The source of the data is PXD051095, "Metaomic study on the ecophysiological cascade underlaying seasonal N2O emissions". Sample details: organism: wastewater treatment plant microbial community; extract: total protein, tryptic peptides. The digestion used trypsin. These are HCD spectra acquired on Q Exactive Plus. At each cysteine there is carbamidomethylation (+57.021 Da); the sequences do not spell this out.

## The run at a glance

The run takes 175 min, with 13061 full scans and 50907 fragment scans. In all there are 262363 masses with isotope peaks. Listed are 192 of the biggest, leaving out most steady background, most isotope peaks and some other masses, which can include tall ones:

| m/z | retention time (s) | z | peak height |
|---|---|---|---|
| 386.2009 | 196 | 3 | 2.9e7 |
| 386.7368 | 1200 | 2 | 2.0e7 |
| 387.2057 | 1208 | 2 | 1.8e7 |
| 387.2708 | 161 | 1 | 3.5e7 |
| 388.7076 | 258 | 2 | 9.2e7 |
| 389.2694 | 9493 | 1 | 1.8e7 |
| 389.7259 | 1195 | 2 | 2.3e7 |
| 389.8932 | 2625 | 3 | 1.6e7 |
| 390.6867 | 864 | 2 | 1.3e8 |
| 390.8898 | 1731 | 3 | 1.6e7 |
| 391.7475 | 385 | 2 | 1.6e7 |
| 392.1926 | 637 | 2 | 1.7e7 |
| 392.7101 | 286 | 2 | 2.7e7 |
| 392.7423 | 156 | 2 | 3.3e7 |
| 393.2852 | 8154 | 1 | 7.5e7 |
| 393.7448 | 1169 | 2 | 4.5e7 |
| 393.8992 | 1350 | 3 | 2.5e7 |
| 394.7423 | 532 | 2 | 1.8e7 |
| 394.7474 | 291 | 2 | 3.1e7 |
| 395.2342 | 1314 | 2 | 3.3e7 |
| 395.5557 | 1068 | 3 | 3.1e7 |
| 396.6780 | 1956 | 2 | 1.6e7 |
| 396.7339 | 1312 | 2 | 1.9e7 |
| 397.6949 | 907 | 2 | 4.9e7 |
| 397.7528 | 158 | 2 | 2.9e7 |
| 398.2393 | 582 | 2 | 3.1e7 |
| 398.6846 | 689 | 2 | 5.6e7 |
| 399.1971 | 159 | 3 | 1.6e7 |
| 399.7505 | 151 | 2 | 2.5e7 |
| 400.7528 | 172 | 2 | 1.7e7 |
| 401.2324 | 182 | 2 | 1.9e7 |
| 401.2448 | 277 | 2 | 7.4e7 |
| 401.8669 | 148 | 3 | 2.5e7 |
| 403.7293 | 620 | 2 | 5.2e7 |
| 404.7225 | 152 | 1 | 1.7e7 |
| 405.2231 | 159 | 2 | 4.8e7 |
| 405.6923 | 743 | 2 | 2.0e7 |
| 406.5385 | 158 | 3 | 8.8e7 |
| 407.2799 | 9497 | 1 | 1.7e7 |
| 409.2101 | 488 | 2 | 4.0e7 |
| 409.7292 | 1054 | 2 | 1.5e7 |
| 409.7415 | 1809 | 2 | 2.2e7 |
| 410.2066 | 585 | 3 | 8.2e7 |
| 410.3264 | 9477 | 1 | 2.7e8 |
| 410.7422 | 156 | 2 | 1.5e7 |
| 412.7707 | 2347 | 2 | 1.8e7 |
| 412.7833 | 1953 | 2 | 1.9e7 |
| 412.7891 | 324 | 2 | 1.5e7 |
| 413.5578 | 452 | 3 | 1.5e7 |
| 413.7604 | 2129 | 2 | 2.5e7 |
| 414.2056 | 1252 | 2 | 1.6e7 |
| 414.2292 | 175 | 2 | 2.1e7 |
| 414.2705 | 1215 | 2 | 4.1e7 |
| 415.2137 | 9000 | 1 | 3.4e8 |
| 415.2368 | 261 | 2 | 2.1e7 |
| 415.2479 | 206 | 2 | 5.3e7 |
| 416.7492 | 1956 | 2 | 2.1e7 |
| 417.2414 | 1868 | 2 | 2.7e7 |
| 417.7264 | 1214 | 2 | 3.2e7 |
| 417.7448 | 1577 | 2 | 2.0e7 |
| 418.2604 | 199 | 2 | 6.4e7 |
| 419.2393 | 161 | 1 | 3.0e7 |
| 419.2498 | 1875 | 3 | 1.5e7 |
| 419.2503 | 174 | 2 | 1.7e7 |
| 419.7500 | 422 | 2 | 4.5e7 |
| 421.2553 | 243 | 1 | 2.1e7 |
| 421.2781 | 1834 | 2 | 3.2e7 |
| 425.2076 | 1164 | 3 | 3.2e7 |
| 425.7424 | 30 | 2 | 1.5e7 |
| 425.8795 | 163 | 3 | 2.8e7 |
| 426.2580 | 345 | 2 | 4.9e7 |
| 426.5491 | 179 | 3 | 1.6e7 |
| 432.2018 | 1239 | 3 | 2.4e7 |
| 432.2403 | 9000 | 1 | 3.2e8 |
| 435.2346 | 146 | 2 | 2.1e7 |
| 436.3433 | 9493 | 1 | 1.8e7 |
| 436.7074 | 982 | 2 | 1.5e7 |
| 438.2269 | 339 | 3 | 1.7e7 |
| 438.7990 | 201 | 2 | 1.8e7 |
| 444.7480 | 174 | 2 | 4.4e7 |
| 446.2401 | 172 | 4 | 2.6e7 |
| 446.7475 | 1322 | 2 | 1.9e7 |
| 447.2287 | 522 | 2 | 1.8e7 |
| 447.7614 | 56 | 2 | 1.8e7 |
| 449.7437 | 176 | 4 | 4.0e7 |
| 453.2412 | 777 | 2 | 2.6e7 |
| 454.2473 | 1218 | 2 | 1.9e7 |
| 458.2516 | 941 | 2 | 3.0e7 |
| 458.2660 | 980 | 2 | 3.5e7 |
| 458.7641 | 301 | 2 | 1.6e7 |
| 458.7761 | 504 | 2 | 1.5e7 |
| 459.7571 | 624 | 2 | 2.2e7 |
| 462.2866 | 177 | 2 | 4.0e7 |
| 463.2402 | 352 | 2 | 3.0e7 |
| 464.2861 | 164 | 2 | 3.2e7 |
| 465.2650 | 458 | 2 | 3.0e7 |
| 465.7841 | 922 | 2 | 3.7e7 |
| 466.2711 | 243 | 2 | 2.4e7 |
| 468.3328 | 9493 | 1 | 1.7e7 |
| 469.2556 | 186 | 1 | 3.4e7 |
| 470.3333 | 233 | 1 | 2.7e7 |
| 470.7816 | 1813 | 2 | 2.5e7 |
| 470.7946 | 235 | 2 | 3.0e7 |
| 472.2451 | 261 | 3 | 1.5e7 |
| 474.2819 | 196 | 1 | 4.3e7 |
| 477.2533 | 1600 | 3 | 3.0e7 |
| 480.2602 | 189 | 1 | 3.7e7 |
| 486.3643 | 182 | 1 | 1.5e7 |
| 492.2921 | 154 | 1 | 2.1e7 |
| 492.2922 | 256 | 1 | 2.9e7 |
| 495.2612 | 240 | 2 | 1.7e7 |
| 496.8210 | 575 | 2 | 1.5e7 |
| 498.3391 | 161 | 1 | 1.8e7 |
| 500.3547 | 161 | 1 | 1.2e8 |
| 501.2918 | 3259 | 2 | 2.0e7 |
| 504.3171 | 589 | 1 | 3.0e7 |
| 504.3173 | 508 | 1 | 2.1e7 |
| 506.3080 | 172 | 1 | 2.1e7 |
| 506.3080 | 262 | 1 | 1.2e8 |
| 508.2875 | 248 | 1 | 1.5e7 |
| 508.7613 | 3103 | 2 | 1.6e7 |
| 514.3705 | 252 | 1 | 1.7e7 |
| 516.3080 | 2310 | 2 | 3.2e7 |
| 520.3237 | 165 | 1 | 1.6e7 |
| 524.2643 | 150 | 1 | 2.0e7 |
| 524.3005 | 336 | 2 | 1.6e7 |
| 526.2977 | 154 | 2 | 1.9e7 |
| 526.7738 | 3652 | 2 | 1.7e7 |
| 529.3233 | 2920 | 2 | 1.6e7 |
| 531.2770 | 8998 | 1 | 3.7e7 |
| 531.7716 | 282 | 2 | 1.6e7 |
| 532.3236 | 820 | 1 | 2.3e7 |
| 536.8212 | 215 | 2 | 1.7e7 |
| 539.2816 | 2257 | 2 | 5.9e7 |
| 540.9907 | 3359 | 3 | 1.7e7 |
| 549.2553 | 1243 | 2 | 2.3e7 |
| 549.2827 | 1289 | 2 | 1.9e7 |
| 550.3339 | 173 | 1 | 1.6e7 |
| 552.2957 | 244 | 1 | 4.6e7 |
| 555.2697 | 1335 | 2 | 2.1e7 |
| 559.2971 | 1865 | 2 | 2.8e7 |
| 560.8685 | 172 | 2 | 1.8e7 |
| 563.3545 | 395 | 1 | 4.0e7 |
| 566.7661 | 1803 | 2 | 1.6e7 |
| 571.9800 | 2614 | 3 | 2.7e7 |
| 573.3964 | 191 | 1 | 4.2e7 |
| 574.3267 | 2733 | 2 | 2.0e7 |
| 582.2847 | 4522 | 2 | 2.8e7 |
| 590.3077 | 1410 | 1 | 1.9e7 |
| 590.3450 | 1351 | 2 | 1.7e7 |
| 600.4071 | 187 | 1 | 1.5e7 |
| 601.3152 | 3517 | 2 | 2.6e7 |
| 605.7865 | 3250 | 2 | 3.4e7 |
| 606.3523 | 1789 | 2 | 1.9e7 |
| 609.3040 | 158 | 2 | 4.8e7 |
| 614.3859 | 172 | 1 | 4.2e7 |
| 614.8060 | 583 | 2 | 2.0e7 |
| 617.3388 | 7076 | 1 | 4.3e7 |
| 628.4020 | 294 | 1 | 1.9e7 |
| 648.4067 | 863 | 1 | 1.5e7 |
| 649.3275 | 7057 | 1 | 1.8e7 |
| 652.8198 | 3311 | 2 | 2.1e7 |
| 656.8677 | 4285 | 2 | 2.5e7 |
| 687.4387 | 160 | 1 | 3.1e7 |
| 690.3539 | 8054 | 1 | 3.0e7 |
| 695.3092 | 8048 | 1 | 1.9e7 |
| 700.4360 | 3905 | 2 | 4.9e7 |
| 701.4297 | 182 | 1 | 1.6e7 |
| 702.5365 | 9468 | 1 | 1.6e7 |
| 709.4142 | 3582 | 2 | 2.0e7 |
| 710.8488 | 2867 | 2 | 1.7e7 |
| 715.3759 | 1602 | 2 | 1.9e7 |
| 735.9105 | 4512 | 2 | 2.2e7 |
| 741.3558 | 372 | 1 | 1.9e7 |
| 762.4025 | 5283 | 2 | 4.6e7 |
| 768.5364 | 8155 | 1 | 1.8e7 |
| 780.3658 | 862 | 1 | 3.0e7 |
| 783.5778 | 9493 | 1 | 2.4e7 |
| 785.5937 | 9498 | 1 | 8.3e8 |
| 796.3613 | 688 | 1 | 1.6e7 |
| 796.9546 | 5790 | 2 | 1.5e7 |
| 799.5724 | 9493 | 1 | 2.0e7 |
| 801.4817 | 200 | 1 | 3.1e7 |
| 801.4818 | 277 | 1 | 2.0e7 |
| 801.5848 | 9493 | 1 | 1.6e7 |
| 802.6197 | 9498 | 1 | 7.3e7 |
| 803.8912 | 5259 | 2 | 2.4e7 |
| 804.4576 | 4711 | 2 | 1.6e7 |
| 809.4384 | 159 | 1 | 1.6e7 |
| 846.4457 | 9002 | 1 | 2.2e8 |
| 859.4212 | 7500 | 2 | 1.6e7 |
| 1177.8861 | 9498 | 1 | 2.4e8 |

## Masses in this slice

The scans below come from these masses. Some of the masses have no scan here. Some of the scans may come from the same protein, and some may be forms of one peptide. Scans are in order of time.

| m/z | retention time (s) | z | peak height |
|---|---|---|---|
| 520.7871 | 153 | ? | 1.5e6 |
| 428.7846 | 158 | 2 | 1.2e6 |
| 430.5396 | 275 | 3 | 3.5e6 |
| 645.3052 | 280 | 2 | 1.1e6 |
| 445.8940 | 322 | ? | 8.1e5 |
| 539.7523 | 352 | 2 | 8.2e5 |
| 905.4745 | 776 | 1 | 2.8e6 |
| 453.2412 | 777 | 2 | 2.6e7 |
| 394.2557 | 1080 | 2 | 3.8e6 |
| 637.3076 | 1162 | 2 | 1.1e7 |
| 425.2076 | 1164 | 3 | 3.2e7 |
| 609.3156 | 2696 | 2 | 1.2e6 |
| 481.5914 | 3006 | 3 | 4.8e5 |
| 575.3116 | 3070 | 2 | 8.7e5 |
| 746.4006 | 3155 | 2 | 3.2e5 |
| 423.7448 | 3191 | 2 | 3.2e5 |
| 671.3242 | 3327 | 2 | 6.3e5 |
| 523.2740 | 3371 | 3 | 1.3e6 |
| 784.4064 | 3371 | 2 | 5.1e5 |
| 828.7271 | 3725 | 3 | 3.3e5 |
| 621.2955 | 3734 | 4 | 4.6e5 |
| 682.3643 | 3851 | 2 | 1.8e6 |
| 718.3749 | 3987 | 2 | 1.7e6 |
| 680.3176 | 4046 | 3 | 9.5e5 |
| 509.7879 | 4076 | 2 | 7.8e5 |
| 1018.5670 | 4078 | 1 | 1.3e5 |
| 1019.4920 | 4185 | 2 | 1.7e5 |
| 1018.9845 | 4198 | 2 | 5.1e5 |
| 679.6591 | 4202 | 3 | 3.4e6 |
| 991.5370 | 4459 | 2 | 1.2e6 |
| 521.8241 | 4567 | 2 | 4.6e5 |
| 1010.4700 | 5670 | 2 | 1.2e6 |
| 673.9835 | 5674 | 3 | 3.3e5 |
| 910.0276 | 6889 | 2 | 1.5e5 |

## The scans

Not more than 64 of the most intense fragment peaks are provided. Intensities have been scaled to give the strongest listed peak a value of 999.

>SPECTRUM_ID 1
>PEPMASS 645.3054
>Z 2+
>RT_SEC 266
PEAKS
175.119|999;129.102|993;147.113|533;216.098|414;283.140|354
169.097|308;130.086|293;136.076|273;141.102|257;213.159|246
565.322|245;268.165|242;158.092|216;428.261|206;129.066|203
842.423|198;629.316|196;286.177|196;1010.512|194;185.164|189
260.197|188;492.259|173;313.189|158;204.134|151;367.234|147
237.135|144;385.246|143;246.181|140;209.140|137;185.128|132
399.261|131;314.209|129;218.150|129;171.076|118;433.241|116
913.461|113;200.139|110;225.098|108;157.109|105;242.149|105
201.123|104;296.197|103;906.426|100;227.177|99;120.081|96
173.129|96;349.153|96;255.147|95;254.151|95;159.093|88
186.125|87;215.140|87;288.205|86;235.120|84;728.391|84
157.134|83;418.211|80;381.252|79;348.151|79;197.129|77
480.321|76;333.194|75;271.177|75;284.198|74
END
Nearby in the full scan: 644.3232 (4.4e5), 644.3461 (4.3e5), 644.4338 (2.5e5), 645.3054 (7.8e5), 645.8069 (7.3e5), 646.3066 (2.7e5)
Plausible peptides:
#1 TNPANYHGM(ox)LR, 99%
Fragment annotation:
m/z 136.076: imm. Y
m/z 157.109: y1-18
m/z 158.092: y1-17
m/z 175.119: y1
m/z 216.098: b2
m/z 271.177: y2-17
m/z 283.140: internal-NPA
m/z 288.205: y2
m/z 349.153: internal-ANY
m/z 418.211: y3-17
m/z 428.261: y4-64
m/z 492.259: y4
m/z 565.322: y5-64
m/z 629.316: y5
m/z 842.423: y7-64
m/z 906.426: y7
m/z 913.461: y8-64
m/z 1010.512: y9-64

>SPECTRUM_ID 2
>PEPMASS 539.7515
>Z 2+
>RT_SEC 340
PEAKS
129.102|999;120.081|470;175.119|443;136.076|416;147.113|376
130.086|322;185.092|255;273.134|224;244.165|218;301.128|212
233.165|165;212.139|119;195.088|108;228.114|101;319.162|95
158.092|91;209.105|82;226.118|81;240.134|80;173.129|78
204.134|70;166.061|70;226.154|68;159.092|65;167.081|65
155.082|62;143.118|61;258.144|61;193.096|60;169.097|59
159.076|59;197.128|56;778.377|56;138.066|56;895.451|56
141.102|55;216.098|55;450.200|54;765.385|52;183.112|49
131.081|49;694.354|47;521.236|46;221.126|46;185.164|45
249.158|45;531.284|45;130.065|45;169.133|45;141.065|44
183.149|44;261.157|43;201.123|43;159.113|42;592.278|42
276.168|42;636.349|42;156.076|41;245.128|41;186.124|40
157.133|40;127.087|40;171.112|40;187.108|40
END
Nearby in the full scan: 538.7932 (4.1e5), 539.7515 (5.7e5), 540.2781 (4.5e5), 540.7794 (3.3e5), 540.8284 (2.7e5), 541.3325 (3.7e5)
Plausible peptides:
#1 HYSVAAMGDK, 99%
Fragment annotation:
m/z 129.102: y1-18
m/z 130.086: y1-17
m/z 136.076: imm. Y
m/z 147.113: y1
m/z 240.134: internal-SVA-18
m/z 258.144: internal-SVA
m/z 273.134: a2
m/z 301.128: b2
m/z 319.162: y3
m/z 450.200: y4
m/z 521.236: y5
m/z 592.278: y6
m/z 778.377: y8

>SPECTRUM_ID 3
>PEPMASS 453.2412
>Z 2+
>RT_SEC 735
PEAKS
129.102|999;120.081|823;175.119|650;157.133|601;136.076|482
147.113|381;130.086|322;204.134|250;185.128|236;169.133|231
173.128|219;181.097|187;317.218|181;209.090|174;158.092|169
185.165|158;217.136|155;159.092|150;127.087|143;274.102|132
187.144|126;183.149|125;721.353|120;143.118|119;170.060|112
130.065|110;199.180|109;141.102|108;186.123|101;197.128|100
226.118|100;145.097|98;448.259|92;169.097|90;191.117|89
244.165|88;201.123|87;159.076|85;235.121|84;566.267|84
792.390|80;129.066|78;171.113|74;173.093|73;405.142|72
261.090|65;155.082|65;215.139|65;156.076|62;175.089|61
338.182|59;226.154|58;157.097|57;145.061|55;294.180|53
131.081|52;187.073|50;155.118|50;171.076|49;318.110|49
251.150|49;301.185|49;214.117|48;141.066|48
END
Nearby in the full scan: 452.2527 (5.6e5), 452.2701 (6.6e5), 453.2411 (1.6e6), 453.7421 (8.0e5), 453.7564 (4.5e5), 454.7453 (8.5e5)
Plausible peptides:
#1 IASGEMLGK, 99%
Fragment annotation:
m/z 129.102: y1-18
m/z 130.086: y1-17
m/z 147.113: y1
m/z 157.133: a2
m/z 185.128: b2
m/z 186.123: y2-18
m/z 204.134: y2
m/z 244.165: a3
m/z 274.102: internal-SGE
m/z 317.218: y3
m/z 318.110: internal-GEM
m/z 405.142: internal-SGEM
m/z 448.259: y4
m/z 721.353: y7
m/z 792.390: y8

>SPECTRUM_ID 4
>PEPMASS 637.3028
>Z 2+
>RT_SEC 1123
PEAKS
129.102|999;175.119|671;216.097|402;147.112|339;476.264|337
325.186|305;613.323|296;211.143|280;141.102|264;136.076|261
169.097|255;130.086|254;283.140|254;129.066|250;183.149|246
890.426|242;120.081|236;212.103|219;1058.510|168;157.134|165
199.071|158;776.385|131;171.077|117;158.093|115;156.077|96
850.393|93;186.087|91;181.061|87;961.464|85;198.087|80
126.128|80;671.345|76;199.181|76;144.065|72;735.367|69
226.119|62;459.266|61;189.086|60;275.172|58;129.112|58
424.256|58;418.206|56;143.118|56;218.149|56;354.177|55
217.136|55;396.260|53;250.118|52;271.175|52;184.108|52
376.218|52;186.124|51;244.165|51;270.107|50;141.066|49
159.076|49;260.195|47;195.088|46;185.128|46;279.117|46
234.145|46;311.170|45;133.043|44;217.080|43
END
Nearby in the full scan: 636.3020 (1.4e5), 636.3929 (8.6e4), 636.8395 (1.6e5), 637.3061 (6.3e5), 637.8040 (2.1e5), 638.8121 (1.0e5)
Compared with scan 1, the neutral mass is about 16.01 Da lighter. Recurring here: scan 1's b2 and y1. Shifted by that mass: that scan's y4 to 476.264, y5 to 613.323, y7 to 890.426.
Plausible peptides:
#1 TNPANYHGMLR, 90%
Fragment annotation:
m/z 129.112: imm. R
m/z 136.076: imm. Y
m/z 158.093: y1-17
m/z 175.119: y1
m/z 198.087: b2-18
m/z 199.071: b2-17
m/z 216.097: b2
m/z 271.175: y2-17
m/z 283.140: internal-NPA
m/z 476.264: y4
m/z 613.323: y5
m/z 776.385: y6
m/z 890.426: y7
m/z 961.464: y8
m/z 1058.510: y9

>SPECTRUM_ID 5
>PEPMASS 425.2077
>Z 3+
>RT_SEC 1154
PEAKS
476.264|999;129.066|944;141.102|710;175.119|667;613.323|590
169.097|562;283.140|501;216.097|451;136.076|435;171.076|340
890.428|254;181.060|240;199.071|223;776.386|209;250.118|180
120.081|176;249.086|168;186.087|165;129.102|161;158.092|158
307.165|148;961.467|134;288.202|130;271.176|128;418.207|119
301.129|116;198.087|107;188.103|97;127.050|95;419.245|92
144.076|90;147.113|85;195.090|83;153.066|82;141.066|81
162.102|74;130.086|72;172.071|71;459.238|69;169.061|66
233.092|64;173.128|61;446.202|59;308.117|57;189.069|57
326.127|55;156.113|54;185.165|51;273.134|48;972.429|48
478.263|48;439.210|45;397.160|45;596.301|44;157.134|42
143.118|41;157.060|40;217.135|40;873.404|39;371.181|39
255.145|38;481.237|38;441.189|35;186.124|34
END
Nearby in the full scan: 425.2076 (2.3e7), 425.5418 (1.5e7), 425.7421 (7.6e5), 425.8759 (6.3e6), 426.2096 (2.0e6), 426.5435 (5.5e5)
The same neutral mass as scan 4, in a different charge state. Shared peaks include that scan's b2, y1, y4, y5, y6, y7 and y8.
Plausible peptides:
#1 TNPANYHGMLR, 99%
Fragment annotation:
m/z 136.076: imm. Y
m/z 141.102: internal-PA-28
m/z 158.092: y1-17
m/z 169.097: internal-PA
m/z 175.119: y1
m/z 186.087: internal-AN
m/z 188.103: a2
m/z 189.069: internal-GM
m/z 198.087: b2-18
m/z 199.071: b2-17
m/z 216.097: b2
m/z 271.176: y2-17
m/z 273.134: internal-YH-28
m/z 283.140: internal-NPA
m/z 288.202: y2
m/z 301.129: internal-YH
m/z 307.165: y5(2+)
m/z 326.127: internal-HGM
m/z 419.245: y3
m/z 439.210: internal-HGML
m/z 446.202: internal-PANY
m/z 459.238: y4-17
m/z 476.264: y4
m/z 481.237: y8(2+)
m/z 596.301: y5-17
m/z 613.323: y5
m/z 776.386: y6
m/z 873.404: y7-17
m/z 890.428: y7
m/z 961.467: y8

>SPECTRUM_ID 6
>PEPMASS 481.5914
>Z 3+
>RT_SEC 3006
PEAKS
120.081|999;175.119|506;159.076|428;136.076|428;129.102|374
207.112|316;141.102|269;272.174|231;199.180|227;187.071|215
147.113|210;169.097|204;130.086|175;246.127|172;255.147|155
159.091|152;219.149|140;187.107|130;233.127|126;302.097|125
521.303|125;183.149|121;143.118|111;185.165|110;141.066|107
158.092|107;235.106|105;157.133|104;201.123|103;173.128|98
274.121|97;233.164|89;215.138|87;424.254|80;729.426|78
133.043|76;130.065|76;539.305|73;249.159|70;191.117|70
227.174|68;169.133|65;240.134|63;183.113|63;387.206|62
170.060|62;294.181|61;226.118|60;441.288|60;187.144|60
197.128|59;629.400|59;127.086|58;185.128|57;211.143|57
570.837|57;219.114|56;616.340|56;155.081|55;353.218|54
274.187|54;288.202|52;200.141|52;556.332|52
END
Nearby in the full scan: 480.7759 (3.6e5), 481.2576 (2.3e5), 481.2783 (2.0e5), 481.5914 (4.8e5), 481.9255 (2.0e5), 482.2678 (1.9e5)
Plausible peptides:
#1 DADVCLLVGARPR selected as M+1, 99%
Fragment annotation:
m/z 133.043: imm. C(cam)
m/z 158.092: y1-17
m/z 159.076: a2
m/z 175.119: y1
m/z 187.071: b2
m/z 255.147: y2-17
m/z 272.174: y2
m/z 302.097: b3
m/z 387.206: internal-CLL
m/z 441.288: y8(2+)
m/z 521.303: y9(2+)
m/z 539.305: y5-17
m/z 556.332: y5
m/z 570.837: y10(2+)

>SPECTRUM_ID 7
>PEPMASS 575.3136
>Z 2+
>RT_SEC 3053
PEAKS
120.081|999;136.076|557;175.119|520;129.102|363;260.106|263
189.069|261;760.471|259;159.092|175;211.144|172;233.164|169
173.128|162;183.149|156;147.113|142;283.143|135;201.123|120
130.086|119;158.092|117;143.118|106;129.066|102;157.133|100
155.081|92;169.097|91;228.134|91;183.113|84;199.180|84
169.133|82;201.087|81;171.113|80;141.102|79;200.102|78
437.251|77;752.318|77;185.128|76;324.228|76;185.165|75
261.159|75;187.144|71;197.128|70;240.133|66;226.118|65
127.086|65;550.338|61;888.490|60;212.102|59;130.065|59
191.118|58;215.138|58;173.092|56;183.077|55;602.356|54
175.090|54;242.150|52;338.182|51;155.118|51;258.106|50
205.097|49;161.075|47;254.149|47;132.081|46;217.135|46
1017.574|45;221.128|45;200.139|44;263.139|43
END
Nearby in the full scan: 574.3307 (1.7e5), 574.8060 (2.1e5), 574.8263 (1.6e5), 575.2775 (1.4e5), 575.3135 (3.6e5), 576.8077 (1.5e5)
Plausible peptides:
#1 MGAEPLIVYR selected as M+1, 99%
Fragment annotation:
m/z 136.076: imm. Y
m/z 158.092: y1-17
m/z 161.075: a2
m/z 175.119: y1
m/z 189.069: b2
m/z 260.106: b3
m/z 324.228: internal-PLI
m/z 338.182: y2
m/z 437.251: y3
m/z 550.338: y4
m/z 760.471: y6
m/z 1017.574: y9

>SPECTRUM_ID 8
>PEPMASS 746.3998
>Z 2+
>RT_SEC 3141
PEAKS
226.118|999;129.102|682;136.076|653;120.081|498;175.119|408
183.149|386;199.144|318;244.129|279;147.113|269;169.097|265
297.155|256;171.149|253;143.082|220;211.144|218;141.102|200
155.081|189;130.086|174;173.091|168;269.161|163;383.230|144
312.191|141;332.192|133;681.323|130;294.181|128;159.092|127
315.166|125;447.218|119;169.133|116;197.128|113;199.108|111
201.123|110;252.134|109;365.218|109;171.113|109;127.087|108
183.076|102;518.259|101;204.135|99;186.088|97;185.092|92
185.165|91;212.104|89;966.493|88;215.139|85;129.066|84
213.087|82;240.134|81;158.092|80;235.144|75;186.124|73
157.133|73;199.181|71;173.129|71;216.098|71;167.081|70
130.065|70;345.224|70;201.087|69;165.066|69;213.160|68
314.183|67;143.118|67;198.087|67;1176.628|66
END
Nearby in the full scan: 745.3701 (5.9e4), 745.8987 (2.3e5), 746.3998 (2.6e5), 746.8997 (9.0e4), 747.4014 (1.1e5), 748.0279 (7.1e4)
Plausible peptides: unidentified

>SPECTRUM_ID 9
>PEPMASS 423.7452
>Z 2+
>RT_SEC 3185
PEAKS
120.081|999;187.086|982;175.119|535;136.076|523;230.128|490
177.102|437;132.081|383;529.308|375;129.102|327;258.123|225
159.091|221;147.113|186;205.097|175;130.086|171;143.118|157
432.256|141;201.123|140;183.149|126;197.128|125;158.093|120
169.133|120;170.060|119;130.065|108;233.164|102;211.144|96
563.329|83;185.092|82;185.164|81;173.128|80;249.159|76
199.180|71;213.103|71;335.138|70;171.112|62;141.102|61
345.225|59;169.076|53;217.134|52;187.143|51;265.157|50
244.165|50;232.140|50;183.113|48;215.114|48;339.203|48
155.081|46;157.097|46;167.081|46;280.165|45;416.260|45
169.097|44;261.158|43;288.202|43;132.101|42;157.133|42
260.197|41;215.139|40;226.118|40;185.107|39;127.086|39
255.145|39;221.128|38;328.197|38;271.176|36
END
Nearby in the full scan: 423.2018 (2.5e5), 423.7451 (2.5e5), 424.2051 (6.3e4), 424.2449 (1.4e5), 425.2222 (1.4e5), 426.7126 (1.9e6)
Plausible peptides:
#1 GFLPSIGR, 99%
Fragment annotation:
m/z 120.081: imm. F
m/z 143.118: internal-IG-28
m/z 157.097: internal-PS-28
m/z 158.093: y1-17
m/z 167.081: internal-PS-18
m/z 171.112: internal-IG
m/z 173.128: internal-SI-28
m/z 175.119: y1
m/z 177.102: a2
m/z 183.113: internal-SI-18
m/z 183.149: internal-LP-28
m/z 185.092: internal-PS
m/z 187.086: b2-18
m/z 201.123: internal-SI
m/z 205.097: b2
m/z 211.144: internal-LP
m/z 215.114: y2-17
m/z 232.140: y2
m/z 233.164: internal-FL-28
m/z 261.158: internal-FL
m/z 265.157: y5(2+)
m/z 328.197: y3-17
m/z 345.225: y3
m/z 432.256: y4
m/z 529.308: y5

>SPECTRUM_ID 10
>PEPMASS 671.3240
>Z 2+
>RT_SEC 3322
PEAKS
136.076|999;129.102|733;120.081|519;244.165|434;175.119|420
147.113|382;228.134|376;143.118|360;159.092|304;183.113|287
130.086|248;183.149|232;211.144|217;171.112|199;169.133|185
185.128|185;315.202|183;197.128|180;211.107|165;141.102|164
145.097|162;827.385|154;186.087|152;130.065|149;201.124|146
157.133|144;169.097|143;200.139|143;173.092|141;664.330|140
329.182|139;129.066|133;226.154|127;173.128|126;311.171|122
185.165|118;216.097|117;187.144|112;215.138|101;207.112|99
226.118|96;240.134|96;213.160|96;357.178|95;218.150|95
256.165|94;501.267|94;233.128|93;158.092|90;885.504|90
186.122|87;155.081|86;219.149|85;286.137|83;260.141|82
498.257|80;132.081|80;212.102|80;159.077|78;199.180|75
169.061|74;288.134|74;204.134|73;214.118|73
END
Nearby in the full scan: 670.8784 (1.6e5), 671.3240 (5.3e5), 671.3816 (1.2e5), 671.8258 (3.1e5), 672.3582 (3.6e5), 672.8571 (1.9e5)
Plausible peptides:
#1 LNTWYYADAPK, 99%
Fragment annotation:
m/z 129.102: y1-18
m/z 130.086: y1-17
m/z 136.076: imm. Y
m/z 147.113: y1
m/z 159.092: imm. W
m/z 200.139: a2
m/z 211.107: b2-17
m/z 226.154: y2-18
m/z 228.134: b2
m/z 244.165: y2
m/z 311.171: b3-18
m/z 315.202: y3
m/z 329.182: b3
m/z 501.267: y5
m/z 664.330: y6
m/z 827.385: y7

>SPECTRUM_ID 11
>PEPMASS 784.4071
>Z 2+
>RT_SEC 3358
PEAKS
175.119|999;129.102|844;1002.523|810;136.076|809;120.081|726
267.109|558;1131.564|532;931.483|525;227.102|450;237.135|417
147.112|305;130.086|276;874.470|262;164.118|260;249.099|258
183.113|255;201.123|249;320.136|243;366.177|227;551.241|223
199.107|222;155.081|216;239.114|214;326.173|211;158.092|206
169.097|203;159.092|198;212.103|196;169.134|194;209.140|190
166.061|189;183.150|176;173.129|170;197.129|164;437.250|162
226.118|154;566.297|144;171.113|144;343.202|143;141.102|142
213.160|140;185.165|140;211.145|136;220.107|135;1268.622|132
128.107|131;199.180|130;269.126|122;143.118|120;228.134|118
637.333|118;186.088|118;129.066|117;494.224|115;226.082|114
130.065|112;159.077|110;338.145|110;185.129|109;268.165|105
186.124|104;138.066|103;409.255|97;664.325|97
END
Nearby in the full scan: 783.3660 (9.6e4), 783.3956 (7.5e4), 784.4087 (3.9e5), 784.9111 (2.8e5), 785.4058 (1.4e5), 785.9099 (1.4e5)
Plausible peptides:
#1 VTVHEAGPLLGGMMR, 99%
Fragment annotation:
m/z 158.092: y1-17
m/z 173.129: a2
m/z 175.119: y1
m/z 183.113: b2-18
m/z 201.123: b2
m/z 226.118: internal-AGP
m/z 228.134: internal-LGG
m/z 268.165: internal-GPL
m/z 320.136: internal-HEA-18
m/z 338.145: internal-HEA
m/z 366.177: internal-VHE
m/z 409.255: a4
m/z 437.250: b4
m/z 494.224: y4
m/z 551.241: y5
m/z 566.297: b5
m/z 637.333: b6
m/z 664.325: y6
m/z 874.470: y8
m/z 931.483: y9
m/z 1002.523: y10
m/z 1131.564: y11
m/z 1268.622: y12

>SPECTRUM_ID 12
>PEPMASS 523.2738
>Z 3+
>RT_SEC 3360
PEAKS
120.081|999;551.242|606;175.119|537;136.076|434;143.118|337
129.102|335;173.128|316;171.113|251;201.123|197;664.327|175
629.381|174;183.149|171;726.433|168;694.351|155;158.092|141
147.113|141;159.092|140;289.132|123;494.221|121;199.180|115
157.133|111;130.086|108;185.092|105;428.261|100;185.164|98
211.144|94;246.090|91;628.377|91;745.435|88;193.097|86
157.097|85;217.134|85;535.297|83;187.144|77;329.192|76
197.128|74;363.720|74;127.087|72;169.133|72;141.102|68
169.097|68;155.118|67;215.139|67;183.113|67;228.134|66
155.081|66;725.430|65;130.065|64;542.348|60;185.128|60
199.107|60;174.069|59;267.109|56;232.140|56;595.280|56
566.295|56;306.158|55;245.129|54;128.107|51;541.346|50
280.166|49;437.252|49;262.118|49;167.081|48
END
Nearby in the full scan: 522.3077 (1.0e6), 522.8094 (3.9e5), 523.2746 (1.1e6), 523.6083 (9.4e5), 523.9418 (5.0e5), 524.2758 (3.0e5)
The same neutral mass as scan 11, in a different charge state and at about the same time. Recurring here: scan 11's b2, b4, b5, y1, y4, y5 and y6.
Plausible peptides:
#1 VTVHEAGPLLGGMMR, 99%
Fragment annotation:
m/z 158.092: y1-17
m/z 173.128: a2
m/z 175.119: y1
m/z 183.113: b2-18
m/z 201.123: b2
m/z 228.134: internal-LGG
m/z 246.090: internal-GGM
m/z 289.132: y2-17
m/z 306.158: y2
m/z 437.252: b4
m/z 494.221: y4
m/z 551.242: y5
m/z 566.295: b5
m/z 664.327: y6
m/z 694.351: b7

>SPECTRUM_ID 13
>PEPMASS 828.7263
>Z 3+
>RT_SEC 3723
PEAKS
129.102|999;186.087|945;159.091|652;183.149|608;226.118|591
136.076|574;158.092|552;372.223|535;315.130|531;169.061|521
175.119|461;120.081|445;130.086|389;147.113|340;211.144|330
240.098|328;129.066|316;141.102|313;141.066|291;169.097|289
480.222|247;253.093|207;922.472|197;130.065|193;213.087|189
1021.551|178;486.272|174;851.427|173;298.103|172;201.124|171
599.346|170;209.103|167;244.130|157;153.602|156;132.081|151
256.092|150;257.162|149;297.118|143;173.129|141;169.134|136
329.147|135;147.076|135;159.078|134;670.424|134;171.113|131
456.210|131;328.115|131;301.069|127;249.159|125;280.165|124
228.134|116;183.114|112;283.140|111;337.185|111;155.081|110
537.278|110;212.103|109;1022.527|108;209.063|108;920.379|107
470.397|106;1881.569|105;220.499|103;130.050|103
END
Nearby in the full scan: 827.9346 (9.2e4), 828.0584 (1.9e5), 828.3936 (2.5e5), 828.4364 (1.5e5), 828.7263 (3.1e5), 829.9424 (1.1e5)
Plausible peptides:
#1 NAEQPDDKYDWVVAHDLNPQK selected as M+2, 90%
Fragment annotation:
m/z 129.102: y1-18
m/z 130.086: y1-17
m/z 136.076: imm. Y
m/z 147.113: y1
m/z 158.092: a2
m/z 159.091: imm. W
m/z 169.061: b2-17
m/z 186.087: b2
m/z 257.162: y2-18
m/z 297.118: b3-18
m/z 298.103: b3-17
m/z 315.130: b3
m/z 328.115: internal-PDD
m/z 329.147: internal-AEQ
m/z 372.223: y3
m/z 456.210: internal-PDDK
m/z 480.222: internal-HDLN
m/z 599.346: y5
m/z 851.427: y7
m/z 922.472: y8

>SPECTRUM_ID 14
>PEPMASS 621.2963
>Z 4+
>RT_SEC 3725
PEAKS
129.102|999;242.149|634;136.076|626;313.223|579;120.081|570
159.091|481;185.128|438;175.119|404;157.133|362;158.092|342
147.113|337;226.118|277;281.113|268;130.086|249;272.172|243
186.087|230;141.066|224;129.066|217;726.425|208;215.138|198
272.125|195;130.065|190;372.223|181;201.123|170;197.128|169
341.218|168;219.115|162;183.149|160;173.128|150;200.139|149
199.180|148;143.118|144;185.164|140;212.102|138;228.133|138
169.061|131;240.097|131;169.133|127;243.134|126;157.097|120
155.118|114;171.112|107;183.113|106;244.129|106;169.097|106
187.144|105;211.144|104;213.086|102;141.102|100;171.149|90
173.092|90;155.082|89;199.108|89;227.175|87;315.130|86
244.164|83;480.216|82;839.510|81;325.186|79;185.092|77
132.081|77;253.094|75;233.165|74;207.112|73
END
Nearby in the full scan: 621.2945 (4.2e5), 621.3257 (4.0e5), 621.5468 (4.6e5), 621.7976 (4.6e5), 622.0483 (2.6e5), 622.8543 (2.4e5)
Plausible peptides:
#1 NAEQPDDKYDWVVAHDLNPQK, 60%
Fragment annotation:
m/z 129.102: y1-18
m/z 130.086: y1-17
m/z 136.076: imm. Y
m/z 147.113: y1
m/z 158.092: a2
m/z 159.091: imm. W
m/z 169.061: b2-17
m/z 186.087: b2
m/z 315.130: b3
m/z 325.186: internal-LNP
m/z 372.223: y3

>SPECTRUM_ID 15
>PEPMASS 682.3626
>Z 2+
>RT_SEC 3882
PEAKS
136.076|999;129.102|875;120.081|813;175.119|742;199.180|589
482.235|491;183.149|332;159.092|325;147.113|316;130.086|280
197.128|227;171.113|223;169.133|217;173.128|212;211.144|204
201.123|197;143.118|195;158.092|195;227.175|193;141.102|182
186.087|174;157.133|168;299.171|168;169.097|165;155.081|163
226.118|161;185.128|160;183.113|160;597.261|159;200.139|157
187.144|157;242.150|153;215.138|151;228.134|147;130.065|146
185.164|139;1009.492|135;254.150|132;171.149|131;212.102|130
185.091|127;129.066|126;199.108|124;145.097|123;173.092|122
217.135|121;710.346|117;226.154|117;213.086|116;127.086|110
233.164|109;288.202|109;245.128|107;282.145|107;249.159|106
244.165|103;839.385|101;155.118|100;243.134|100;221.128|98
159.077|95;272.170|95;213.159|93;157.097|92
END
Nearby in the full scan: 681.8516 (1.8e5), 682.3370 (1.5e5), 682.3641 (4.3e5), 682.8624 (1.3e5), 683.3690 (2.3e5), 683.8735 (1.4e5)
Plausible peptides:
#1 IIQGLEIDGYSR, 99%
Fragment annotation:
m/z 136.076: imm. Y
m/z 158.092: y1-17
m/z 175.119: y1
m/z 199.180: a2
m/z 227.175: b2
m/z 299.171: internal-IQG
m/z 482.235: y4
m/z 597.261: y5
m/z 710.346: y6
m/z 839.385: y7
m/z 1009.492: y9

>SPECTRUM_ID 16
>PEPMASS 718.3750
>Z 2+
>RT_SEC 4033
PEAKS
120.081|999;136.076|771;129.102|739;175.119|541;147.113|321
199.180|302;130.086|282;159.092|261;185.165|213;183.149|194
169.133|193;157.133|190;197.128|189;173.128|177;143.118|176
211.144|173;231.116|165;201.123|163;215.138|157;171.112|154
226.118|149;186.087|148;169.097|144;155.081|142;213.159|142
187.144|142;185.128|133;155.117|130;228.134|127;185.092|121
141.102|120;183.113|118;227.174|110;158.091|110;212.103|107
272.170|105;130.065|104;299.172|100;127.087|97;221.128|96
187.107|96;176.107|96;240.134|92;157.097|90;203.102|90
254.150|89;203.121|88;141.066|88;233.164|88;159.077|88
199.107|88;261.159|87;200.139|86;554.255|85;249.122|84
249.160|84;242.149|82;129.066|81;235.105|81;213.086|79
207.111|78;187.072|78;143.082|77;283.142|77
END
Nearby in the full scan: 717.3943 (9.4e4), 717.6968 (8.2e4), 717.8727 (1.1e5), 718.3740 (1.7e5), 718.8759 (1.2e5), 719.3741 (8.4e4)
Plausible peptides:
#1 IIQGIEIDEYSR, 55%
Fragment annotation:
m/z 136.076: imm. Y
m/z 158.091: y1-17
m/z 175.119: y1
m/z 199.180: a2
m/z 227.174: b2
m/z 554.255: y4

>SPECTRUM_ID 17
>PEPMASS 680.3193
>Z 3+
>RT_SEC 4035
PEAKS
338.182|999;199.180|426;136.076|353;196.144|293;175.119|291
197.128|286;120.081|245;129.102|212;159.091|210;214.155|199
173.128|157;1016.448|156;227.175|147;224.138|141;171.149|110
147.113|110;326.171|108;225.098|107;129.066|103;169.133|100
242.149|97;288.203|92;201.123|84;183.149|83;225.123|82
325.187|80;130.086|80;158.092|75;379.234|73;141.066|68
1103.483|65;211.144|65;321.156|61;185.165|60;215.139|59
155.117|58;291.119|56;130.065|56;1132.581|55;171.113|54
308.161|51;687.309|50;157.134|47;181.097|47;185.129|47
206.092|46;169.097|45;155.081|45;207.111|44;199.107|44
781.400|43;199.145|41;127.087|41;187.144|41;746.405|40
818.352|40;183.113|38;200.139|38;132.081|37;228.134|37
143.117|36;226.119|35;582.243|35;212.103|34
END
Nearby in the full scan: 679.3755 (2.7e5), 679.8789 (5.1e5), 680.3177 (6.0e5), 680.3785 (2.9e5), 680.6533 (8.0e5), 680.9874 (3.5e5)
Plausible peptides:
#1 QLTVWGNHSPTMYADYR, 90%
Fragment annotation:
m/z 136.076: imm. Y
m/z 158.092: y1-17
m/z 159.091: imm. W
m/z 171.113: internal-PT-28
m/z 173.128: internal-TV-28
m/z 175.119: y1
m/z 181.097: internal-PT-18
m/z 183.113: internal-TV-18
m/z 187.144: internal-LT-28
m/z 197.128: internal-LT-18
m/z 199.107: internal-PT
m/z 201.123: internal-TV
m/z 214.155: a2
m/z 215.139: internal-LT
m/z 224.138: b2-18
m/z 225.098: internal-HS
m/z 225.123: b2-17
m/z 242.149: b2
m/z 321.156: y2-17
m/z 325.187: b3-18
m/z 326.171: b3-17
m/z 338.182: y2
m/z 687.309: y5
m/z 781.400: b7-18
m/z 818.352: y6
m/z 1016.448: y8
m/z 1103.483: y9

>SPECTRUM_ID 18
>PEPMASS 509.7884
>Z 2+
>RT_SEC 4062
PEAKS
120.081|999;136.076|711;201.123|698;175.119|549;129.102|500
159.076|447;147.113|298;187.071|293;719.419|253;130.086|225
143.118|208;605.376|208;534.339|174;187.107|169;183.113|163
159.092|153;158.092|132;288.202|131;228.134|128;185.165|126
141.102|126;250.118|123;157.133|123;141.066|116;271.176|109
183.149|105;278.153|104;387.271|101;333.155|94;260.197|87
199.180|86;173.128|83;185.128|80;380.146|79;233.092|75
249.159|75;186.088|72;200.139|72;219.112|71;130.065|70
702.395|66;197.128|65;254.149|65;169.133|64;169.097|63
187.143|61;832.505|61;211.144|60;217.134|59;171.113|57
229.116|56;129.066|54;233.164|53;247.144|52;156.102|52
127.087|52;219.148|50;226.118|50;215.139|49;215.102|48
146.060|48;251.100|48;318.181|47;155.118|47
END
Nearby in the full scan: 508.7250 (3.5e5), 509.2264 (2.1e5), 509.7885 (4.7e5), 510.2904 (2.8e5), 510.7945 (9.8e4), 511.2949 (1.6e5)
Plausible peptides:
#1 DALNAFVIR, 99%
Fragment annotation:
m/z 120.081: imm. F
m/z 158.092: y1-17
m/z 159.076: a2
m/z 175.119: y1
m/z 187.071: b2
m/z 271.176: y2-17
m/z 288.202: y2
m/z 318.181: internal-AFV
m/z 333.155: internal-NAF
m/z 387.271: y3
m/z 534.339: y4
m/z 605.376: y5
m/z 702.395: y6-17
m/z 719.419: y6
m/z 832.505: y7

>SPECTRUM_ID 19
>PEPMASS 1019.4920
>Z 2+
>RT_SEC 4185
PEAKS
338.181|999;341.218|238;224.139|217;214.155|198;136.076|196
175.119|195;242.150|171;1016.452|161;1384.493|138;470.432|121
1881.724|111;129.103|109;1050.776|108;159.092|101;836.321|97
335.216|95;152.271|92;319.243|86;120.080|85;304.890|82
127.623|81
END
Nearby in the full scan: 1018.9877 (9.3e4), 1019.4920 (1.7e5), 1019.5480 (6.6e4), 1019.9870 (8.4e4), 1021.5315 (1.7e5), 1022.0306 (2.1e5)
Plausible peptides:
#1 QLVVWGNHSPTMYADYR selected as M+1, 90%
Fragment annotation:
m/z 136.076: imm. Y
m/z 159.092: imm. W
m/z 175.119: y1
m/z 214.155: a2
m/z 224.139: b2-18
m/z 242.150: b2
m/z 338.181: y2
m/z 341.218: b3
m/z 1016.452: y8

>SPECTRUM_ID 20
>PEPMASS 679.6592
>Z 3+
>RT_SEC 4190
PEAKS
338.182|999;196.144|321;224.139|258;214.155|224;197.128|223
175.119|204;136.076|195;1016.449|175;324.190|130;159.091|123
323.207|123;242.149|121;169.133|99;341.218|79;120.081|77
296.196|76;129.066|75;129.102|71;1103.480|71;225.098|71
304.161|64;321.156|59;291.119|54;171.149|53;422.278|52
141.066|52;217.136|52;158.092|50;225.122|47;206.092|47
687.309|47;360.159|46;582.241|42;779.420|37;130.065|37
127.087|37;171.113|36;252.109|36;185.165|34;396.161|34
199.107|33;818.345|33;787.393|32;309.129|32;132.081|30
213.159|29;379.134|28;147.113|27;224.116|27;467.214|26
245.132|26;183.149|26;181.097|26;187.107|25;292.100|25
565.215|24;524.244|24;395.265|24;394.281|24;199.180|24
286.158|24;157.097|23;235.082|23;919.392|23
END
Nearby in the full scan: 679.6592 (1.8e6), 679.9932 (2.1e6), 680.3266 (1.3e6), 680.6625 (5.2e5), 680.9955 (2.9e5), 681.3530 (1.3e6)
Plausible peptides:
#1 QLVVWGNHSPTMYADYR, 99%
Fragment annotation:
m/z 136.076: imm. Y
m/z 158.092: y1-17
m/z 159.091: imm. W
m/z 171.113: internal-PT-28
m/z 175.119: y1
m/z 181.097: internal-PT-18
m/z 185.165: internal-LV-28
m/z 199.107: internal-PT
m/z 213.159: internal-LV
m/z 214.155: a2
m/z 224.139: b2-18
m/z 225.098: internal-HS
m/z 225.122: b2-17
m/z 242.149: b2
m/z 252.109: internal-NH
m/z 309.129: internal-GNH
m/z 321.156: y2-17
m/z 323.207: b3-18
m/z 324.190: b3-17
m/z 338.182: y2
m/z 341.218: b3
m/z 396.161: internal-TMY
m/z 422.278: b4-18
m/z 524.244: y4
m/z 687.309: y5
m/z 779.420: b7-18
m/z 818.345: y6
m/z 919.392: y7
m/z 1016.449: y8
m/z 1103.480: y9

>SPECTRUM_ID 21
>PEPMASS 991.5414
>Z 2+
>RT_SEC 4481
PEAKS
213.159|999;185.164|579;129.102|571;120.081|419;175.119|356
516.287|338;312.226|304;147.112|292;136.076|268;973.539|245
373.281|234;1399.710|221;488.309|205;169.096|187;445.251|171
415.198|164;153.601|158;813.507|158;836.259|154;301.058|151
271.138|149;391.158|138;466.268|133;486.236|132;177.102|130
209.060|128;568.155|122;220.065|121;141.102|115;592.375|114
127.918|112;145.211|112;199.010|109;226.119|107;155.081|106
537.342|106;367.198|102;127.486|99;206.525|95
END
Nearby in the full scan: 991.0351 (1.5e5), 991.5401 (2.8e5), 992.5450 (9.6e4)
Plausible peptides:
#1 VLVVGNPCNTNALIAGAAAR selected as M+1, 90%
Fragment annotation:
m/z 175.119: y1
m/z 185.164: a2
m/z 213.159: b2
m/z 271.138: internal-VGN
m/z 312.226: b3
m/z 445.251: y5
m/z 516.287: y6
m/z 1399.710: y14

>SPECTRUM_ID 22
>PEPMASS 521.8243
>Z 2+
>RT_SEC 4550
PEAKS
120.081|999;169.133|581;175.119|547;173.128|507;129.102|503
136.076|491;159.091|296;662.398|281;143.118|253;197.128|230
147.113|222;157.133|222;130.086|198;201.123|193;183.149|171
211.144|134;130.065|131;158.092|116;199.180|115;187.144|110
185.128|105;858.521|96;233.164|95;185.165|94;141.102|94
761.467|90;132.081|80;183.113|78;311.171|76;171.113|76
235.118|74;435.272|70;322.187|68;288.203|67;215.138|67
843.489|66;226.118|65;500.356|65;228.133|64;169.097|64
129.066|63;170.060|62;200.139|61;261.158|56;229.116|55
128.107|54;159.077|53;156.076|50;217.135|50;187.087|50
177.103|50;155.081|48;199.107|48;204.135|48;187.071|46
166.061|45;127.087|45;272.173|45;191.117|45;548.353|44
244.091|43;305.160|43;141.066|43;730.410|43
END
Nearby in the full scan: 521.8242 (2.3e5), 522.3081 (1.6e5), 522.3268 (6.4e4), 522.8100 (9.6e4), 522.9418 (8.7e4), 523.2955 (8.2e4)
Plausible peptides:
#1 LAPVNILFR, 98%
Fragment annotation:
m/z 120.081: imm. F
m/z 157.133: a2
m/z 158.092: y1-17
m/z 175.119: y1
m/z 185.128: b2
m/z 305.160: y2-17
m/z 311.171: internal-PVN
m/z 322.187: y2
m/z 435.272: y3
m/z 548.353: y4
m/z 662.398: y5
m/z 761.467: y6
m/z 858.521: y7

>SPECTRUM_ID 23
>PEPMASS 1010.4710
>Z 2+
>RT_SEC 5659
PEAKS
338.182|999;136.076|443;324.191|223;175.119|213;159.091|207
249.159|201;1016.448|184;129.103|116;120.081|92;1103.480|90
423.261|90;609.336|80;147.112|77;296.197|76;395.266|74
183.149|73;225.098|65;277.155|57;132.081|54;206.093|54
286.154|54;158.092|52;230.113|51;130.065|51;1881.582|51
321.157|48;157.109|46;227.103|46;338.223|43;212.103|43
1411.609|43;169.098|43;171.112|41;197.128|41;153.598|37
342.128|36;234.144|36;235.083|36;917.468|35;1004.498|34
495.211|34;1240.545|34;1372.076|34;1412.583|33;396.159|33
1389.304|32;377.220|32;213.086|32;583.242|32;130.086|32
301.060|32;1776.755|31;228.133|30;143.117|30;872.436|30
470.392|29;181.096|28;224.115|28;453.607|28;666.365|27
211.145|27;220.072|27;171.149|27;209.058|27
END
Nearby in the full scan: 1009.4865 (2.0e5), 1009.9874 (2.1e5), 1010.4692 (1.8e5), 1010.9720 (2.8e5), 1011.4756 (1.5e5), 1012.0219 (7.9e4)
Against scan 20, this peptide measures about 17.03 Da lighter. Recurring here: scan 20's y1, y2, y8 and y9. Shifted by that mass: scan 20's b3 to 324.191.
Plausible peptides:
#1 (pyro)-QLVVWGNHSPTMYADYR, 99%
Fragment annotation:
m/z 136.076: imm. Y
m/z 157.109: y1-18
m/z 158.092: y1-17
m/z 159.091: imm. W
m/z 175.119: y1
m/z 197.128: a2
m/z 225.098: internal-HS
m/z 286.154: internal-VW
m/z 296.197: a3
m/z 321.157: y2-17
m/z 324.191: b3
m/z 338.182: y2
m/z 395.266: a4
m/z 396.159: internal-TMY
m/z 423.261: b4
m/z 495.211: internal-WGNH
m/z 609.336: b5
m/z 666.365: b6
m/z 917.468: b8
m/z 1004.498: b9
m/z 1016.448: y8
m/z 1103.480: y9
m/z 1240.545: y10
m/z 1411.609: y12

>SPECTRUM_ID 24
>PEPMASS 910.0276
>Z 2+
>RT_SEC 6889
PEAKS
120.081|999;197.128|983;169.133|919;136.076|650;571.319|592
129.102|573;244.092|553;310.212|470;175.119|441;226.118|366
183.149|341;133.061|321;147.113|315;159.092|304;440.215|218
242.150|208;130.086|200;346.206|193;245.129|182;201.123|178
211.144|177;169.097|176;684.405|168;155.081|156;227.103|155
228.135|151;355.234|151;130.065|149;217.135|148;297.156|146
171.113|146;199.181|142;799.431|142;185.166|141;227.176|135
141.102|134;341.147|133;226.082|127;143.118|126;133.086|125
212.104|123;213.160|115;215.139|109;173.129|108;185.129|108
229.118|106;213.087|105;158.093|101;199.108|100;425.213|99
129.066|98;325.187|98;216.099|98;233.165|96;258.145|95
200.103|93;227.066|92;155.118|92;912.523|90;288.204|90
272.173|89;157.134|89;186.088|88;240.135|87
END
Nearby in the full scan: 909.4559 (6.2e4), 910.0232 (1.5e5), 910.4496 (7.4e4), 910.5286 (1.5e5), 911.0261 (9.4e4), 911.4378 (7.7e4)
Plausible peptides:
#1 DQPVILQLLDLPQAQK, 90%
Fragment annotation:
m/z 129.102: y1-18
m/z 130.086: y1-17
m/z 147.113: y1
m/z 216.099: a2
m/z 226.082: b2-18
m/z 227.066: b2-17
m/z 244.092: b2
m/z 258.145: y2-17
m/z 297.156: internal-PQA
m/z 310.212: internal-PVI
m/z 325.187: internal-QPV
m/z 341.147: b3
m/z 346.206: y3
m/z 355.234: internal-ILQ
m/z 425.213: internal-PQAQ
m/z 440.215: b4
m/z 571.319: y5
m/z 684.405: y6
m/z 799.431: y7
m/z 912.523: y8

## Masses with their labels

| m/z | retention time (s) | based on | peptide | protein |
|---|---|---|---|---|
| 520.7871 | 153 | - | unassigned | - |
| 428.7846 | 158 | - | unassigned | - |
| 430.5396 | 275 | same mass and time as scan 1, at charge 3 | TNPANYHGM(ox)LR | mdh |
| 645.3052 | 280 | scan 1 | TNPANYHGM(ox)LR | mdh |
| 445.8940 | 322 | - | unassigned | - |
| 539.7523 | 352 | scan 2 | HYSVAAMGDK | a variant or close relative of accC |
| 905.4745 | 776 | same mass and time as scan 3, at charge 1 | IASGEMLGK | mdh |
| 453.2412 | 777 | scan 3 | IASGEMLGK | mdh |
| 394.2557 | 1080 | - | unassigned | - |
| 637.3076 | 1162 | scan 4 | TNPANYHGMLR | mdh |
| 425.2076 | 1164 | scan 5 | TNPANYHGMLR | mdh |
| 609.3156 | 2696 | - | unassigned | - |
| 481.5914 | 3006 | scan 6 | DADVCLLVGARPR selected as M+1 | mdh |
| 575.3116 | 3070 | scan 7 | MGAEPLIVYR selected as M+1 | NADPH-dependent oxidoreductase with 4Fe-4S binding domain, in cluster with PFOR (A0A5S4ENZ2) |
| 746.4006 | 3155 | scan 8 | unassigned | - |
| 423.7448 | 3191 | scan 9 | GFLPSIGR | accC |
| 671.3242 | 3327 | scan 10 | LNTWYYADAPK | a variant or close relative of NADPH-dependent oxidoreductase with 4Fe-4S binding domain, in cluster with PFOR (A0A5S4ENZ2) |
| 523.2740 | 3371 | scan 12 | VTVHEAGPLLGGMMR | NADPH-dependent oxidoreductase with 4Fe-4S binding domain, in cluster with PFOR (A0A5S4ENZ2) |
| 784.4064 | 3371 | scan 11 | VTVHEAGPLLGGMMR | NADPH-dependent oxidoreductase with 4Fe-4S binding domain, in cluster with PFOR (A0A5S4ENZ2) |
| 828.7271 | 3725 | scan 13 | NAEQPDDKYDWVVAHDLNPQK selected as M+2 | ansB |
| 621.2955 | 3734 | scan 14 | NAEQPDDKYDWVVAHDLNPQK (uncertain) | ansB, if the peptide is right |
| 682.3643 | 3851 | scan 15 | IIQGLEIDGYSR | a variant or close relative of mdh |
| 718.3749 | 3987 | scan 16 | IIQGIEIDEYSR (uncertain) | mdh, if the peptide is right |
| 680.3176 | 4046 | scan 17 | QLTVWGNHSPTMYADYR | a variant or close relative of mdh |
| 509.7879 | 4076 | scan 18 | DALNAFVIR | accC |
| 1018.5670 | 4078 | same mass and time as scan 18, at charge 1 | DALNAFVIR | accC |
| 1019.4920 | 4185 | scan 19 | QLVVWGNHSPTMYADYR selected as M+1 | mdh |
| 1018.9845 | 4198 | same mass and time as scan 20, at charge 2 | QLVVWGNHSPTMYADYR | mdh |
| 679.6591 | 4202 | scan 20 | QLVVWGNHSPTMYADYR | mdh |
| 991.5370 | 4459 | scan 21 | VLVVGNPCNTNALIAGAAAR selected as M+1 | mdh |
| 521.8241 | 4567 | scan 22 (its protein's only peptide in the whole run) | LAPVNILFR | atpB (rests on one peptide) |
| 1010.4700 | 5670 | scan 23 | (pyro)-QLVVWGNHSPTMYADYR | mdh |
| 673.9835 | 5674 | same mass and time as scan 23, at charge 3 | (pyro)-QLVVWGNHSPTMYADYR | mdh |
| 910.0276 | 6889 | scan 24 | DQPVILQLLDLPQAQK | mdh |

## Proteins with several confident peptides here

- Scans 1, 3, 4, 5, 6, 15, 17, 19, 20, 21, 23 and 24: 8 peptides of Malate dehydrogenase (mdh, A0A080M1J8, Candidatus Accumulibacter) or of its close relatives. Scan 16 may belong here too.
- Scans 2, 9 and 18: 3 peptides of Biotin carboxylase (accC, A0ABX1TTV2, Candidatus Accumulibacter) or of its close relatives.
- Scans 7, 10, 11 and 12: 3 peptides of NADPH-dependent oxidoreductase with 4Fe-4S binding domain, in cluster with PFOR (ACCUM_3590, A0A5S4ENZ2, Candidatus Accumulibacter) or of its close relatives.